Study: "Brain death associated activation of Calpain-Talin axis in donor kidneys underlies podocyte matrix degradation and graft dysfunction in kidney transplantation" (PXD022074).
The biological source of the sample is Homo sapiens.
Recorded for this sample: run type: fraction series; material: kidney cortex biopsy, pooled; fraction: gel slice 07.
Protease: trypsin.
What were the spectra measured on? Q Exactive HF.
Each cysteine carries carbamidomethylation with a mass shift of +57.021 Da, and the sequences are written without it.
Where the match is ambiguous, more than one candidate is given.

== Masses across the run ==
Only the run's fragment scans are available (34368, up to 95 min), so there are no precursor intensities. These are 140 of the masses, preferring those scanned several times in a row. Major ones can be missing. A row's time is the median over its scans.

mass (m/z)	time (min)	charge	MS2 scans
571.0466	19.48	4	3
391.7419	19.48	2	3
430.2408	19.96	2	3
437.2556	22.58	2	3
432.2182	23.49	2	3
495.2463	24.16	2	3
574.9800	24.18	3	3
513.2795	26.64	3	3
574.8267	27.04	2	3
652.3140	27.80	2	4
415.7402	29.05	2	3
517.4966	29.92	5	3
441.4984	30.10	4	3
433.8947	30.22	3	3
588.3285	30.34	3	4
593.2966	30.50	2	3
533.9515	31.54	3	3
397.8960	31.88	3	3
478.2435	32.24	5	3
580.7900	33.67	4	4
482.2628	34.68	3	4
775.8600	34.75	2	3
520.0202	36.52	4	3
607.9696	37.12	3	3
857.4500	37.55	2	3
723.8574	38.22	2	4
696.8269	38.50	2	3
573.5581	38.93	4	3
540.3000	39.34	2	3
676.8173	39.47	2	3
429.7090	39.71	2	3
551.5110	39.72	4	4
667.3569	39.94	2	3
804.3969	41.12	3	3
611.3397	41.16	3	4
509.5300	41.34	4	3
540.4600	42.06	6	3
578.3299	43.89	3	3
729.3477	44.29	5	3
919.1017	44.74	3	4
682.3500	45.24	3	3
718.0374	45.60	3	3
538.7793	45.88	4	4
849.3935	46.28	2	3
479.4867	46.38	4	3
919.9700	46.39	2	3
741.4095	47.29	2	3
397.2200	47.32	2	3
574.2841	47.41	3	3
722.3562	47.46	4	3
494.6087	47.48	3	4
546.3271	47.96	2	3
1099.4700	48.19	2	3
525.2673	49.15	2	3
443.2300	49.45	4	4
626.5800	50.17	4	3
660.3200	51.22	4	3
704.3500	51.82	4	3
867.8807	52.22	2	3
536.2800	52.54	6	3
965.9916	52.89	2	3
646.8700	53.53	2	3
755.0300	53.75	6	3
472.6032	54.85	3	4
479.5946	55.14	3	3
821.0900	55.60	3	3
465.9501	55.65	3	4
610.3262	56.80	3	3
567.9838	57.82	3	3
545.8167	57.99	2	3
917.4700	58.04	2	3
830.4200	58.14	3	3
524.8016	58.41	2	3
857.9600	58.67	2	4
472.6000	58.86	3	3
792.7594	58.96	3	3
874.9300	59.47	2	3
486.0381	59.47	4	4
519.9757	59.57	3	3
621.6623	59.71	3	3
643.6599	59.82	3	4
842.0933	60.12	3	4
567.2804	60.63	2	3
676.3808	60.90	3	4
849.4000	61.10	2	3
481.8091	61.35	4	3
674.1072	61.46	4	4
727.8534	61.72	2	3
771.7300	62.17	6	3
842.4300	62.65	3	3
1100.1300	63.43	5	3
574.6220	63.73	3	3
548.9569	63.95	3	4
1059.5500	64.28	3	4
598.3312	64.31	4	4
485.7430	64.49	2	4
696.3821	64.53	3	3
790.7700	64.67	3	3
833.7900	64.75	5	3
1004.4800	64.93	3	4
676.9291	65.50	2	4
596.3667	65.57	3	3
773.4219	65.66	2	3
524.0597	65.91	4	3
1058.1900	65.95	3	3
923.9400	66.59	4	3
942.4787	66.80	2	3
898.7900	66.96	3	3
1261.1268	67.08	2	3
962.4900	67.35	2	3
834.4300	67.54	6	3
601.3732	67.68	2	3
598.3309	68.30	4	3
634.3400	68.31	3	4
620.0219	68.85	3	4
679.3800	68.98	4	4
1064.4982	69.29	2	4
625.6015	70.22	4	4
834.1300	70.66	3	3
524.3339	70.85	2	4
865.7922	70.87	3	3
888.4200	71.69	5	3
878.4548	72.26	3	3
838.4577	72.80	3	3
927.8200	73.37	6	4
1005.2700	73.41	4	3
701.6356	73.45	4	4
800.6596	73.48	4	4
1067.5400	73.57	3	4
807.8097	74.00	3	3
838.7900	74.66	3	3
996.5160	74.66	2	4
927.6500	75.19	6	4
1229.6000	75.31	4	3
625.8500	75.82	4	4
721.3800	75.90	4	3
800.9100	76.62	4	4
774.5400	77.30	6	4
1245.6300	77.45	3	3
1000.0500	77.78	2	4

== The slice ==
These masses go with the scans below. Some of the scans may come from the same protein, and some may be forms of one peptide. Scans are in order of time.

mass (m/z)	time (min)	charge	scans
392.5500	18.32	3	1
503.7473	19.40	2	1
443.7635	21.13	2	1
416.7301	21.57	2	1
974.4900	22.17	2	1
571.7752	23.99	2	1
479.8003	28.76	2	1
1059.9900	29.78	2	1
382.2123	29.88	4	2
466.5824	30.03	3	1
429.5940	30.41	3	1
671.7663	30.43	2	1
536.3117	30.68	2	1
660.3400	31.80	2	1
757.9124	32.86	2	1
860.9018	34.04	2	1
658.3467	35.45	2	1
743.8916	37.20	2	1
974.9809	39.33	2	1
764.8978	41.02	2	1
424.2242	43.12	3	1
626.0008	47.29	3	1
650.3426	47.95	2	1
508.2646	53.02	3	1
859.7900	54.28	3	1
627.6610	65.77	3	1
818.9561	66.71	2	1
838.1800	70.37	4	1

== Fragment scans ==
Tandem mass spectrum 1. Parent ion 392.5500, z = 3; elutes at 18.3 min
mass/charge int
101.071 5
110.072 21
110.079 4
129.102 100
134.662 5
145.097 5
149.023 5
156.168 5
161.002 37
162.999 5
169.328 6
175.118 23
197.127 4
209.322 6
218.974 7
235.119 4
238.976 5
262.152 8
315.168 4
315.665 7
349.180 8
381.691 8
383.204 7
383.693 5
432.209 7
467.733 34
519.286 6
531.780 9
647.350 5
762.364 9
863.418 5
Fragment assignments: 175.118 [y1 +R] | 262.152 [y2 +S] | 519.286 [y4 +EK] | 647.350 [y5 +Q] | 762.364 [y6 +D] | 381.691 [y6(2+)] | 863.418 [y7 +T] | 432.209 [y7(2+)] | 467.733 [y8(2+) +A] | 531.780 [y9(2+) +K] | 315.168 [y5-H2O(2+)] | 315.665 [y5-NH3(2+)] | 101.071 [imm(Q)]
Candidate peptides:
  LKATDQEKSR: 99%
From: Kinesin-1 heavy chain (KIF5B, P33176)

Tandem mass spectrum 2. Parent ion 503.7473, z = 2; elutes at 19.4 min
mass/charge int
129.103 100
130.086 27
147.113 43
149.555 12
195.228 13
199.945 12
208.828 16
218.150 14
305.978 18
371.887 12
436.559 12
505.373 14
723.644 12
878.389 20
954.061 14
Fragment assignments: 147.113 [y1 +K] | 218.150 [y2 +A] | 878.389 [y7] | 129.103 [y1-H2O] | 130.086 [y1-NH3]
Candidate peptides:
  KCEEEIAK: 90%
From: Kinesin-1 heavy chain (KIF5B, P33176)

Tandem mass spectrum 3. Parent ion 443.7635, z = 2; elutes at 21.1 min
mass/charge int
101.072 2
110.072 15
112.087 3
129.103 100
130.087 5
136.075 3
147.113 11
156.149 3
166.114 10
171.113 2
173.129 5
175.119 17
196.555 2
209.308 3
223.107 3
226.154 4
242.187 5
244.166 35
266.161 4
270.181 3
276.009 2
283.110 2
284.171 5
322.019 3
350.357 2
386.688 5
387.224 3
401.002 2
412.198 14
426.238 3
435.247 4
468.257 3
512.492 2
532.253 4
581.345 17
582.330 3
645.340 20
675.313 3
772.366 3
Fragment assignments: 147.113 [y1 +K] | 284.171 [y2 +H] | 532.253 [y4 +TM(ox)] | 645.340 [y5 +L] | 387.224 [y6(2+) +K] | 242.187 [b2 +LK] | 129.103 [y1-H2O] | 130.087 [y1-NH3] | 266.161 [y2-H2O] | 468.257 [y4-CH4SO] | 581.345 [y5-CH4SO] | 435.247 [p-NH3(2+)] | 110.072 [imm(H)]
Candidate peptides:
  LKLTM(ox)HK: 90%

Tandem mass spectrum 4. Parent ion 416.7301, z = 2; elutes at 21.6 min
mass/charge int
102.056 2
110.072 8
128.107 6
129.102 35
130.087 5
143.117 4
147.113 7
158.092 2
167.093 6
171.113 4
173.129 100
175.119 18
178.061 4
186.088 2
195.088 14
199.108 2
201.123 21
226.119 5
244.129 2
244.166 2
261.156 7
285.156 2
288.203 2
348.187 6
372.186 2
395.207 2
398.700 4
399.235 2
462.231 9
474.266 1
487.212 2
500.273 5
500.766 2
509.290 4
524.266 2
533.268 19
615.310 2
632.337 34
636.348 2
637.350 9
Fragment assignments: 147.113 [y1 +K] | 261.156 [y2 +N] | 348.187 [y3 +S] | 462.231 [y4 +N] | 533.268 [y5 +A] | 632.337 [y6 +V] | 201.123 [b2 +SI] | 129.102 [y1-H2O] | 130.087 [y1-NH3] | 244.129 [y2-NH3] | 615.310 [y6-NH3] | 173.129 [a2] | 143.117 [int. VA-CO] | 158.092 [int. AN-CO] | 171.113 [int. VA] | 186.088 [int. AN] | 285.156 [int. VAN] | 372.186 [int. VANS]
Candidate peptides:
  SIVANSNK: 99%
From: WASH complex subunit 5 (WASHC5, Q12768)

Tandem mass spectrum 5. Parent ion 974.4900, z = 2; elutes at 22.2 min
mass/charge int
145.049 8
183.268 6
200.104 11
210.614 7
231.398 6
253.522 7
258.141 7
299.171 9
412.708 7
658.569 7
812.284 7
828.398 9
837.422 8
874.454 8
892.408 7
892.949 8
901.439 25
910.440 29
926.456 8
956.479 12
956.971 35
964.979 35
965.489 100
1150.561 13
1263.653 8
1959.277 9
Fragment assignments: 1263.653 [y10] | 910.440 [y15(2+)] | 200.104 [b2 +QA] | 299.171 [b3 +V] | 926.456 [b8] | 1150.561 [b10 +SH] | 901.439 [b15(2+)] | 258.141 [y2-NH3] | 828.398 [b14-H2O(2+)] | 965.489 [p-H2O(2+)]
Candidate peptides:
  QAVEQ(deam)QIQSHRETHQK: 35%
  QAVEQQ(deam)IQSHRETHQK: 35%
  QAVEQQIQSHRETHQK with an M+1 precursor: 15%
From: Kinesin-1 heavy chain (KIF5B, P33176)

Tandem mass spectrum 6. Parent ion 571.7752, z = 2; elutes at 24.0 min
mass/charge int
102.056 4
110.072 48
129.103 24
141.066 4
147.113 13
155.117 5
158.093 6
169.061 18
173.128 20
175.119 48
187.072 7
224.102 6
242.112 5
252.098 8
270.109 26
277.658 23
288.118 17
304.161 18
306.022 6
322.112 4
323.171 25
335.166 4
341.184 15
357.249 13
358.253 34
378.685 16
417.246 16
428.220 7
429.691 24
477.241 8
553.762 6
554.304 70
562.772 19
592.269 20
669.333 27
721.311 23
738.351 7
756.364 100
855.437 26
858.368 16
Fragment assignments: 175.119 [y1 +R] | 304.161 [y2 +E] | 417.246 [y3 +I] | 554.304 [y4 +H] | 669.333 [y5 +D] | 335.166 [y5(2+)] | 756.364 [y6 +S] | 378.685 [y6(2+)] | 855.437 [y7 +V] | 428.220 [y7(2+)] | 187.072 [b2 +EG] | 288.118 [b3 +T] | 158.093 [y1-NH3] | 738.351 [y6-H2O] | 169.061 [b2-H2O] | 270.109 [b3-H2O] | 102.056 [a1] | 562.772 [p-H2O(2+)] | 110.072 [imm(H)]
Candidate peptides:
  EGTVSDHIER: 99%
From: Phosphorylase b kinase regulatory subunit beta (PHKB, Q93100)

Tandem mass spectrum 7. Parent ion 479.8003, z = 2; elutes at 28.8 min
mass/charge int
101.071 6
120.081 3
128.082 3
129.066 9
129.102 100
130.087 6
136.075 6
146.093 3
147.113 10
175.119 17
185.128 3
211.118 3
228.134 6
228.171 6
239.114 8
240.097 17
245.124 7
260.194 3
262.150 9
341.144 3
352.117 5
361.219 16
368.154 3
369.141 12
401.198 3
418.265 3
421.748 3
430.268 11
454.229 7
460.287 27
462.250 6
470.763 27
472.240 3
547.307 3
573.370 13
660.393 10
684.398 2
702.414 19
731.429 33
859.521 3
Fragment assignments: 147.113 [y1 +K] | 260.194 [y2 +L] | 418.265 [y4 +SA] | 547.307 [y5 +E] | 660.393 [y6 +L] | 731.429 [y7 +A] | 859.521 [y8 +K] | 430.268 [y8(2+)] | 228.171 [b2 +VK] | 129.102 [y1-H2O] | 130.087 [y1-NH3] | 421.748 [y8-NH3(2+)]
Candidate peptides:
  VKALESALK: 99%
From: Kinesin-1 heavy chain (KIF5B, P33176) (or a close relative)
Another precursor seems to contribute: QQEIVVSR (2+, m/z 479.77): 175.119 [y1] | 262.150 [y2] | 361.219 [y3] | 460.287 [y4] | 573.370 [y5] | 702.414 [y6]

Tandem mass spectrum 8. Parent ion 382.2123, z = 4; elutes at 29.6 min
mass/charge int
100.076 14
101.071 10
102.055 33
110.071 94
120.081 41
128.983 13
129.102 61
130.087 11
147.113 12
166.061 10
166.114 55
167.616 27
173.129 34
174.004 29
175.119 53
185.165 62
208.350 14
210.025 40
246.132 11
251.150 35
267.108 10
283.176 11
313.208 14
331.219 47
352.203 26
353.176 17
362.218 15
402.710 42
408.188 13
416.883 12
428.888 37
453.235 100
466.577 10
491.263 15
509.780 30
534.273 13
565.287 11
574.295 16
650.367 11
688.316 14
Fragment assignments: 175.119 [y1 +R] | 331.219 [y2 +R] | 166.114 [y2(2+)] | 574.295 [y4 +QD] | 353.176 [y5(2+) +M] | 402.710 [y6(2+) +V] | 453.235 [y7(2+) +T] | 509.780 [y8(2+) +L] | 428.888 [y10(3+) +HE] | 466.577 [y11(3+) +L] | 313.208 [y2-H2O] | 688.316 [y5-NH3] | 565.287 [y9-H2O(2+)] | 362.218 [b3-NH3] | 491.263 [b4-NH3] | 246.132 [b4-NH3(2+)] | 251.150 [int. LH] | 267.108 [int. HE] | 101.071 [imm(Q)] | 102.055 [imm(E)] | 110.071 [imm(H)]
Candidate peptides:
  KLHELTVMQDRR: 99%
From: Kinesin-1 heavy chain (KIF5B, P33176)

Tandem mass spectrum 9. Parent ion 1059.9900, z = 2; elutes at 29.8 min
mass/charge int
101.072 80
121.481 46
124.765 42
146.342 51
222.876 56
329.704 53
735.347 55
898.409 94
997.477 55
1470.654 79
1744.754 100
Fragment assignments: 735.347 [y6] | 898.409 [y7 +Y] | 997.477 [y8 +V] | 1744.754 [y15] | 101.072 [imm(Q)]
Candidate peptides:
  VFQSSTSQEQVYNDCAKK: 60%
From: Kinesin-1 heavy chain (KIF5B, P33176), if the peptide is right

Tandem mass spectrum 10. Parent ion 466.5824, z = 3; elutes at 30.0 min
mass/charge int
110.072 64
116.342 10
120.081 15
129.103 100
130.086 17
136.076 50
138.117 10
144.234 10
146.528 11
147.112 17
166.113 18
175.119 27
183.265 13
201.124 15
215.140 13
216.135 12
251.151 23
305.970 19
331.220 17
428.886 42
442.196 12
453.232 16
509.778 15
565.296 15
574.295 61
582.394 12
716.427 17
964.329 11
Against scan 8, the neutral mass is about 128.09 Da lighter. Shared peaks include scan 8's y1, y2, y2(2+), y4, y7(2+), y8(2+) and y10(3+).
Fragment assignments: 175.119 [y1 +R] | 331.220 [y2 +R] | 166.113 [y2(2+)] | 574.295 [y4 +QD] | 453.232 [y7(2+) +TVM] | 509.778 [y8(2+) +L] | 428.886 [y10(3+) +HE] | 251.151 [b2 +LH] | 565.296 [y9-H2O(2+)] | 110.072 [imm(H)]
Candidate peptides:
  LHELTVMQDRR: 99%
From: Kinesin-1 heavy chain (KIF5B, P33176)

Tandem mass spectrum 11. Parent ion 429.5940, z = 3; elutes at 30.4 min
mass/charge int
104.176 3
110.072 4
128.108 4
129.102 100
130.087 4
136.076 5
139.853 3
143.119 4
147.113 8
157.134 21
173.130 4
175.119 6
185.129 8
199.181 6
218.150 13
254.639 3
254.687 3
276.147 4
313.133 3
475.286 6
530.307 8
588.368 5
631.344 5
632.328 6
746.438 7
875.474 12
Relative to scan 7, this peptide measures about 328.17 Da heavier. Shared peaks include scan 7's y1. Moved by the same mass: that scan's y2 to 588.368 (y5 here), y4 to 746.438 (y7 here), y5 to 875.474 (y8 here).
Fragment assignments: 147.113 [y1 +K] | 218.150 [y2 +A] | 475.286 [y4 +KE] | 588.368 [y5 +L] | 746.438 [y7 +SA] | 875.474 [y8 +E] | 530.307 [y10(2+) +AL] | 129.102 [y1-H2O] | 130.087 [y1-NH3]
Candidate peptides:
  VKALESALKEAK: 99%
From: Kinesin-1 heavy chain (KIF5B, P33176) (or a close relative)

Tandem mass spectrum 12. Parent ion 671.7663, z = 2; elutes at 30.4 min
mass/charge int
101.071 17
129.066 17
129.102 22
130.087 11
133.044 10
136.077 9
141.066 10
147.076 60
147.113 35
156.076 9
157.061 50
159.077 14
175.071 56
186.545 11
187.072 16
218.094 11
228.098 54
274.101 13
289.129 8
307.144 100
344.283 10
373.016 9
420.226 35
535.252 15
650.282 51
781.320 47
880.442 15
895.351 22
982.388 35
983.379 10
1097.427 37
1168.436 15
Fragment assignments: 147.113 [y1 +K] | 307.144 [y2 +C] | 420.226 [y3 +I] | 535.252 [y4 +D] | 650.282 [y5 +D] | 781.320 [y6 +M] | 895.351 [y7 +N] | 982.388 [y8 +S] | 1097.427 [y9 +D] | 175.071 [b2 +SS] | 129.102 [y1-H2O] | 130.087 [y1-NH3] | 157.061 [b2-H2O] | 228.098 [b3-H2O] | 147.076 [a2] | 141.066 [int. SA-H2O] | 159.077 [int. SA] | 187.072 [int. AD] | 274.101 [int. SAD] | 133.044 [imm(C(cam))]
Candidate peptides:
  SSADSNMDDICK: 99%
From: WASH complex subunit 5 (WASHC5, Q12768)

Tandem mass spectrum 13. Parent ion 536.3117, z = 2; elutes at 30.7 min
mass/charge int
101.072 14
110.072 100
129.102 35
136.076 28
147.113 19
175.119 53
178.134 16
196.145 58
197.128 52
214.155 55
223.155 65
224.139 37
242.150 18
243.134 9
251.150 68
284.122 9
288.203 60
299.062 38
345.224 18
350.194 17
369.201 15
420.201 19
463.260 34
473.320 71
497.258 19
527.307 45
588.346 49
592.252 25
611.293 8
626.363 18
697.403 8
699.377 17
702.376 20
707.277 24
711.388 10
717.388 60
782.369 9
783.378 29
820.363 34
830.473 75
Fragment assignments: 147.113 [y1 +K] | 473.320 [y4 +GIR] | 588.346 [y5 +D] | 717.388 [y6 +E] | 830.473 [y7 +L] | 242.150 [b2 +QL] | 463.260 [b8(2+)] | 129.102 [y1-H2O] | 699.377 [y6-H2O] | 350.194 [y6-H2O(2+)] | 224.139 [b2-H2O] | 101.072 [a1] | 214.155 [a2] | 527.307 [p-H2O(2+)]
Candidate peptides:
  QLLEDGIRK: 99%
From: WASH complex subunit 5 (WASHC5, Q12768)

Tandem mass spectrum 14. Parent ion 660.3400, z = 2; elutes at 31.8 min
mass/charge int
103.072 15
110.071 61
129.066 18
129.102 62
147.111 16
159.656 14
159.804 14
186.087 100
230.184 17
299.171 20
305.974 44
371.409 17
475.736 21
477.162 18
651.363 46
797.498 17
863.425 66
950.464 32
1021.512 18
Fragment assignments: 651.363 [y7] | 863.425 [y9 +PD] | 950.464 [y10 +S] | 475.736 [y10(2+)] | 1021.512 [y11 +A] | 186.087 [b2 +GQ] | 299.171 [b3 +L]
Candidate peptides:
  GQLASPDAPGPGPR: 90%
From: Rab11 family-interacting protein 3 (RAB11FIP3, O75154)

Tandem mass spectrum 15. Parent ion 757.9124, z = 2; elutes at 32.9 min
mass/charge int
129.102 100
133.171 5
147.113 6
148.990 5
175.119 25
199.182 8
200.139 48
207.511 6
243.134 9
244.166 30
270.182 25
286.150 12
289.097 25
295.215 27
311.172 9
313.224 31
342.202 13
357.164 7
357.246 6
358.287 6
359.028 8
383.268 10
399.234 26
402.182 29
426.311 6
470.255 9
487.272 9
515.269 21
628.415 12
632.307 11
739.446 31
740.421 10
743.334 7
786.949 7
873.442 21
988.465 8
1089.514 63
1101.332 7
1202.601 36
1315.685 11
Fragment assignments: 147.113 [y1 +K] | 632.307 [y5] | 873.442 [y7 +LQ] | 988.465 [y8 +D] | 1089.514 [y9 +T] | 1202.601 [y10 +I] | 1315.685 [y11 +L] | 200.139 [b2 +AK] | 313.224 [b3 +L] | 426.311 [b4 +I] | 129.102 [y1-H2O] | 743.334 [y6-NH3] | 295.215 [b3-H2O]
Candidate peptides:
  AKLITDLQDQNQK: 99%
From: Kinesin-1 heavy chain (KIF5B, P33176)

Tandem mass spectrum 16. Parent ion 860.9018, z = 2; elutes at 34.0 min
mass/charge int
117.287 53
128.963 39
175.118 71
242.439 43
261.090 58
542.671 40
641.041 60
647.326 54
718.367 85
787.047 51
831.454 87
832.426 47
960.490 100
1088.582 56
Fragment assignments: 175.118 [y1 +R] | 647.326 [y5] | 718.367 [y6 +A] | 831.454 [y7 +L] | 960.490 [y8 +E] | 1088.582 [y9 +K] | 261.090 [b2 +ME]
Candidate peptides:
  MEENEKELAACQLR: 99%
From: Kinesin-1 heavy chain (KIF5B, P33176)

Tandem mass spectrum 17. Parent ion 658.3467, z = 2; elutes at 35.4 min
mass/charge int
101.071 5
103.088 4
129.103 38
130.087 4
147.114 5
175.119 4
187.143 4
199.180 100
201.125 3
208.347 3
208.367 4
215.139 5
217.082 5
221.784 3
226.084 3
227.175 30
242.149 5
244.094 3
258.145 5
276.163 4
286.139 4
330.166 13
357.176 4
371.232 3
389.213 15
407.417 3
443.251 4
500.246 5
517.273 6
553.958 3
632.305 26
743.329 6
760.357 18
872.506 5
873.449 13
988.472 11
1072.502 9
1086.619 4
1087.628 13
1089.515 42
Compared with scan 15, the neutral mass is about 199.13 Da lighter. Shared peaks include scan 15's y1, y5, y7, y8 and y9. Moved by the same mass: that scan's b4 to 227.175 (b2 here).
Fragment assignments: 147.114 [y1 +K] | 389.213 [y3 +NQ] | 517.273 [y4 +Q] | 632.305 [y5 +D] | 760.357 [y6 +Q] | 873.449 [y7 +L] | 988.472 [y8 +D] | 1089.515 [y9 +T] | 227.175 [b2 +LI] | 443.251 [b4 +TD] | 129.103 [y1-H2O] | 130.087 [y1-NH3] | 258.145 [y2-NH3] | 500.246 [y4-NH3] | 743.329 [y6-NH3] | 1072.502 [y9-NH3] | 199.180 [a2] | 187.143 [int. IT-CO] | 215.139 [int. IT] | 217.082 [int. TD] | 242.149 [int. LQ] | 244.094 [int. QD] | 330.166 [int. ITD] | 357.176 [int. DLQ] | 101.071 [imm(Q)]
Candidate peptides:
  LITDLQDQNQK: 99%
From: Kinesin-1 heavy chain (KIF5B, P33176)

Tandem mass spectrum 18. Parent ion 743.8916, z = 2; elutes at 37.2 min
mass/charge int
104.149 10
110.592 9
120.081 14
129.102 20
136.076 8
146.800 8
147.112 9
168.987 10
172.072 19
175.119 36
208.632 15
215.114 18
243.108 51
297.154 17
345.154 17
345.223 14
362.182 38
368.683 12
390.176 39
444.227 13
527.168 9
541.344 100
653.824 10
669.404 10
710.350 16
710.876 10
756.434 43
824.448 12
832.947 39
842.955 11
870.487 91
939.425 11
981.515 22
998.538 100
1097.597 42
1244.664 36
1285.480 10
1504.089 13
Fragment assignments: 175.119 [y1 +R] | 345.223 [y3 +AV] | 541.344 [y5 +PV] | 669.404 [y6 +Q] | 756.434 [y7 +S] | 998.538 [y9 +QN] | 1097.597 [y10 +V] | 1244.664 [y11 +F] | 172.072 [b3 +GGG] | 243.108 [b4 +A] | 390.176 [b5 +F] | 981.515 [y9-NH3] | 215.114 [a4] | 362.182 [a5] | 120.081 [imm(F)]
Candidate peptides:
  GGGAFVQNSQPVAVR: 99%
From: Kinesin-1 heavy chain (KIF5B, P33176)

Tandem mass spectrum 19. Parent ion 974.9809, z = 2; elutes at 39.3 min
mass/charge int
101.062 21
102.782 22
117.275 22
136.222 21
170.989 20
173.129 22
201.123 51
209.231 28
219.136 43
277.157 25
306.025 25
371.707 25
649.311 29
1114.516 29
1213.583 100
Fragment assignments: 219.136 [y2 +SL] | 1114.516 [b11] | 1213.583 [b12 +V] | 201.123 [y2-H2O] | 649.311 [b13-NH3(2+)]
Candidate peptides:
  STAAQGNRQEAVTVESTSL: 60%
From: Solute carrier family 22 member 11 (SLC22A11, Q9NSA0), if the peptide is right

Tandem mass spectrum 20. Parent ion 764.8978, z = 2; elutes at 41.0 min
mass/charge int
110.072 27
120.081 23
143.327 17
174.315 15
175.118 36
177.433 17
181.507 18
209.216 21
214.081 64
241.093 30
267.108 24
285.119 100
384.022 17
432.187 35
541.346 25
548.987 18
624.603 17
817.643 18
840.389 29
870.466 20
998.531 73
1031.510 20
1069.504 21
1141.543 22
Compared with scan 18, this peptide measures about 42.01 Da heavier. Shared peaks include scan 18's y1, y5 and y9. Moved by the same mass: scan 18's b3 to 214.081, b4 to 285.119, b5 to 432.187.
Fragment assignments: 175.118 [y1 +R] | 541.346 [y5] | 870.466 [y8 +NSQ] | 998.531 [y9 +Q] | 214.081 [b3 +(ac)-GGG] | 285.119 [b4 +A] | 432.187 [b5 +F] | 267.108 [b4-H2O] | 120.081 [imm(F)]
Candidate peptides:
  (ac)-GGGAFVQNSQPVAVR: 85%
From: Kinesin-1 heavy chain (KIF5B, P33176)

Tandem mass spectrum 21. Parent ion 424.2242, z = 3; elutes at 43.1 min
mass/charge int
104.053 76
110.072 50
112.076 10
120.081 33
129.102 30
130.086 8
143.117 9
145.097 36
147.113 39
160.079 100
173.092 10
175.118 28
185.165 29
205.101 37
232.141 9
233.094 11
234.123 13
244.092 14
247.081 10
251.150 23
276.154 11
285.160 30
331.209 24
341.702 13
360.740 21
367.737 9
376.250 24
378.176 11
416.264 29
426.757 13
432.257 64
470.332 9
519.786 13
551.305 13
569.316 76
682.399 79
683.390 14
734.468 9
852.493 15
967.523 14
Fragment assignments: 175.118 [y1 +R] | 232.141 [y2 +G] | 331.209 [y3 +V] | 432.257 [y4 +T] | 569.316 [y5 +H] | 285.160 [y5(2+)] | 682.399 [y6 +L] | 341.702 [y6(2+)] | 852.493 [y8 +GI] | 426.757 [y8(2+)] | 967.523 [y9 +D] | 519.786 [y10(2+) +A] | 233.094 [b2 +MT] | 551.305 [y5-H2O] | 276.154 [y5-H2O(2+)] | 205.101 [a2] | 145.097 [int. TA-CO] | 173.092 [int. TA] | 244.092 [int. ADG] | 251.150 [int. LH] | 104.053 [imm(M)] | 110.072 [imm(H)]
Candidate peptides:
  MTADGILHTVGR: 99%
From: Solute carrier family 22 member 11 (SLC22A11, Q9NSA0)

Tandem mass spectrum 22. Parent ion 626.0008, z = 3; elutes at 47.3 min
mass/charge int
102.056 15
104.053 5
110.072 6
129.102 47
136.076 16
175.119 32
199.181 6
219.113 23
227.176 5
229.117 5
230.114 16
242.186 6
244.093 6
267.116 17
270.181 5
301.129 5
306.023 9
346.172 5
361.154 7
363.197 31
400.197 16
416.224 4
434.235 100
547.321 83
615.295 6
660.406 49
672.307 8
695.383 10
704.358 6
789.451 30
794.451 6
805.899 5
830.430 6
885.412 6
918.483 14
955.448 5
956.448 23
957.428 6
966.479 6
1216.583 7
Fragment assignments: 175.119 [y1 +R] | 363.197 [y3 +ST] | 434.235 [y4 +A] | 547.321 [y5 +L] | 660.406 [y6 +L] | 789.451 [y7 +E] | 918.483 [y8 +E] | 242.186 [b2 +LK] | 830.430 [b7] | 1216.583 [b10 +QEE] | 346.172 [y3-NH3] | 416.224 [y4-H2O] | 199.181 [int. LL-CO] | 227.176 [int. LL] | 229.117 [int. LD] | 230.114 [int. TQ] | 244.093 [int. DQ] | 361.154 [int. TQM] | 102.056 [imm(E)] | 104.053 [imm(M)]
Candidate peptides:
  LKTQMLDQEELLASTR: 98%
From: Kinesin-1 heavy chain (KIF5B, P33176)

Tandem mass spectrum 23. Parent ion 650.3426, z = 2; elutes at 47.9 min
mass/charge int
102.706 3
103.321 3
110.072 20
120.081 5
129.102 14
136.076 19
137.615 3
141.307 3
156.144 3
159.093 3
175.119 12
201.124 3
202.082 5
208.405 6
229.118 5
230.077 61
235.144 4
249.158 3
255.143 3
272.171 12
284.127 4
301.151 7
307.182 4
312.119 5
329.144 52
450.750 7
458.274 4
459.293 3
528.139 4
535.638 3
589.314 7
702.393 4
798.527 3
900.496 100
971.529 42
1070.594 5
Fragment assignments: 175.119 [y1 +R] | 272.171 [y2 +P] | 458.274 [y4 +SV] | 589.314 [y5 +M] | 702.393 [y6 +L] | 900.496 [y8 +PT] | 450.750 [y8(2+)] | 971.529 [y9 +A] | 1070.594 [y10 +V] | 230.077 [b2 +ND] | 329.144 [b3 +V] | 255.143 [y2-NH3] | 312.119 [b3-NH3] | 202.082 [a2] | 301.151 [a3]
Candidate peptides:
  NDVAPTLMSVPR: 99%
From: Cadherin-1 (CDH1, P12830)

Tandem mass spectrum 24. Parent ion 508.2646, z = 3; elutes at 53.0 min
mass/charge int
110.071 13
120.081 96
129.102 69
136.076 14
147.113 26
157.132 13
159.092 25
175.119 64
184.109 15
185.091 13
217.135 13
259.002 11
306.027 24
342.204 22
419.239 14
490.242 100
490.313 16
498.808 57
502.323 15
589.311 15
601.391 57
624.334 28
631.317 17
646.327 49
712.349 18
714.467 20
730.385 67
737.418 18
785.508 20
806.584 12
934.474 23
Fragment assignments: 175.119 [y1 +R] | 490.242 [y3 +WE] | 589.311 [y4 +V] | 646.327 [y5 +G] | 712.349 [y11(2+)] | 419.239 [b3 +VYR] | 730.385 [b6 +VPD] | 934.474 [b8 +FG] | 120.081 [imm(F)] | 136.076 [imm(Y)] | 159.092 [imm(W)]
Candidate peptides:
  VYRVPDFGVWER: 99%
From: Phosphorylase b kinase regulatory subunit beta (PHKB, Q93100)

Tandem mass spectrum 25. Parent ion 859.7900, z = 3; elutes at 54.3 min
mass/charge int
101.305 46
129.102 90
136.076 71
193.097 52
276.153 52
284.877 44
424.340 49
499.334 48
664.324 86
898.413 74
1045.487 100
Fragment assignments: 664.324 [y7] | 898.413 [y9 +AY] | 1045.487 [y10 +F] | 129.102 [y1-H2O] | 136.076 [imm(Y)]
Candidate peptides:
  KIVKDVLEGYNGTIFAYGQTSSGK with an M+2 precursor: 45%
  KIVKDVLEGYN(deam)GTIFAYGQTSSGK with an M+1 precursor: 15%
From: Kinesin-1 heavy chain (KIF5B, P33176), if the peptide is right

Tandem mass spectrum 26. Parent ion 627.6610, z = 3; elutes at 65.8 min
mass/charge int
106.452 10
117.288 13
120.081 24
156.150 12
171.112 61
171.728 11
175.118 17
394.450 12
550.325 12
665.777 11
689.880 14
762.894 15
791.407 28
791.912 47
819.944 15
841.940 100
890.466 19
Fragment assignments: 175.118 [y1 +R] | 550.325 [y8(2+)] | 762.894 [y11(2+) +FYD] | 791.407 [y12(2+) +G] | 841.940 [y13(2+) +T] | 890.466 [y14(2+) +P] | 171.112 [a2] | 120.081 [imm(F)] | 791.912 [y12(2+) isotope]
Candidate peptides:
  TPTGFYDRVWQILER: 90%
From: Phosphorylase b kinase regulatory subunit beta (PHKB, Q93100)

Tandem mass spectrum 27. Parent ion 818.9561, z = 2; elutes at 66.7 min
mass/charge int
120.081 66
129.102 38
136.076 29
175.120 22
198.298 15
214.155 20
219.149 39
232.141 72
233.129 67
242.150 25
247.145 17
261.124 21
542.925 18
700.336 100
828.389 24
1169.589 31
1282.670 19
Fragment assignments: 175.120 [y1 +R] | 232.141 [y2 +G] | 700.336 [y6] | 828.389 [y7 +Q] | 1169.589 [y10 +DIL] | 1282.670 [y11 +L] | 242.150 [b2 +QL] | 214.155 [a2]
Candidate peptides:
  QLLLDILQPQQN(deam)GR: 98%
From: Phosphorylase b kinase regulatory subunit beta (PHKB, Q93100)

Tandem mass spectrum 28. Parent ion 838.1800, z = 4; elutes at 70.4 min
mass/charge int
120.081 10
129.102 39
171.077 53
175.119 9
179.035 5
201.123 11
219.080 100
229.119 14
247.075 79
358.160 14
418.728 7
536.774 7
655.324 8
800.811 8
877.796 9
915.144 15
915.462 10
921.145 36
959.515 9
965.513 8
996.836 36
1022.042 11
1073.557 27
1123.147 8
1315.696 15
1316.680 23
Fragment assignments: no ion series assigned
Candidate peptides: unassigned

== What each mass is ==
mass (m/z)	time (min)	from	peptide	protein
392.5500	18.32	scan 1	LKATDQEKSR	KIF5B
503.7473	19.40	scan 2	KCEEEIAK	KIF5B
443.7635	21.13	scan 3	LKLTM(ox)HK	-
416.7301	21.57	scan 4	SIVANSNK	WASHC5
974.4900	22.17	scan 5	QAVEQ(deam)QIQSHRETHQK (modification uncertain)	KIF5B
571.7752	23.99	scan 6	EGTVSDHIER	PHKB
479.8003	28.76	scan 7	VKALESALK	KIF5B (or a close relative)
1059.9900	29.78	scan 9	VFQSSTSQEQVYNDCAKK (uncertain)	KIF5B, if the peptide is right
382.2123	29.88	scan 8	KLHELTVMQDRR	KIF5B
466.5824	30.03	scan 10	LHELTVMQDRR	KIF5B
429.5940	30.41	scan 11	VKALESALKEAK	KIF5B (or a close relative)
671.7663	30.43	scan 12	SSADSNMDDICK	WASHC5
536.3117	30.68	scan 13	QLLEDGIRK	WASHC5
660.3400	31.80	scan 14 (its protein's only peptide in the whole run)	GQLASPDAPGPGPR	RAB11FIP3 (rests on one peptide)
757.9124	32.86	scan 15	AKLITDLQDQNQK	KIF5B
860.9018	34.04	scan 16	MEENEKELAACQLR	KIF5B
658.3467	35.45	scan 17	LITDLQDQNQK	KIF5B
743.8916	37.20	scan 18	GGGAFVQNSQPVAVR	KIF5B
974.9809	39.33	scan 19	STAAQGNRQEAVTVESTSL (uncertain)	SLC22A11, if the peptide is right
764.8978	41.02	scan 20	(ac)-GGGAFVQNSQPVAVR	KIF5B
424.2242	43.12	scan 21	MTADGILHTVGR	SLC22A11
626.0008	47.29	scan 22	LKTQMLDQEELLASTR	KIF5B
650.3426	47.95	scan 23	NDVAPTLMSVPR	CDH1
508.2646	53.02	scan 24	VYRVPDFGVWER	PHKB
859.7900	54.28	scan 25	KIVKDVLEGYNGTIFAYGQTSSGK with an M+2 precursor (only a guess)	KIF5B, if the peptide is right
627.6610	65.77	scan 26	TPTGFYDRVWQILER	PHKB
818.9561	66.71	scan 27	QLLLDILQPQQN(deam)GR	PHKB
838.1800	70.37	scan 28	unassigned	-

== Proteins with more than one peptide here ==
- Scans 1, 2, 5, 7, 8, 10, 11, 15, 16, 17, 18, 20 and 22: 12 peptides of Kinesin-1 heavy chain (KIF5B, P33176). These scans cover residues 420-427, 449-464, 622-635, 699-714, 727-739, 754-775, 874-885 and 942-956 of its 963 residues. 2 of the peptides could also come from a close relative. Scans 9 and 25 may belong here too.
- Scans 4, 12 and 13: 3 peptides of WASH complex subunit 5 (WASHC5, Q12768). These scans cover residues 177-188, 704-712 and 921-928 of its 1159 residues.
- Scans 6, 24, 26 and 27: 4 peptides of Phosphorylase b kinase regulatory subunit beta (PHKB, Q93100). These scans cover residues 212-223, 759-768, 909-922 and 937-951 of its 1093 residues.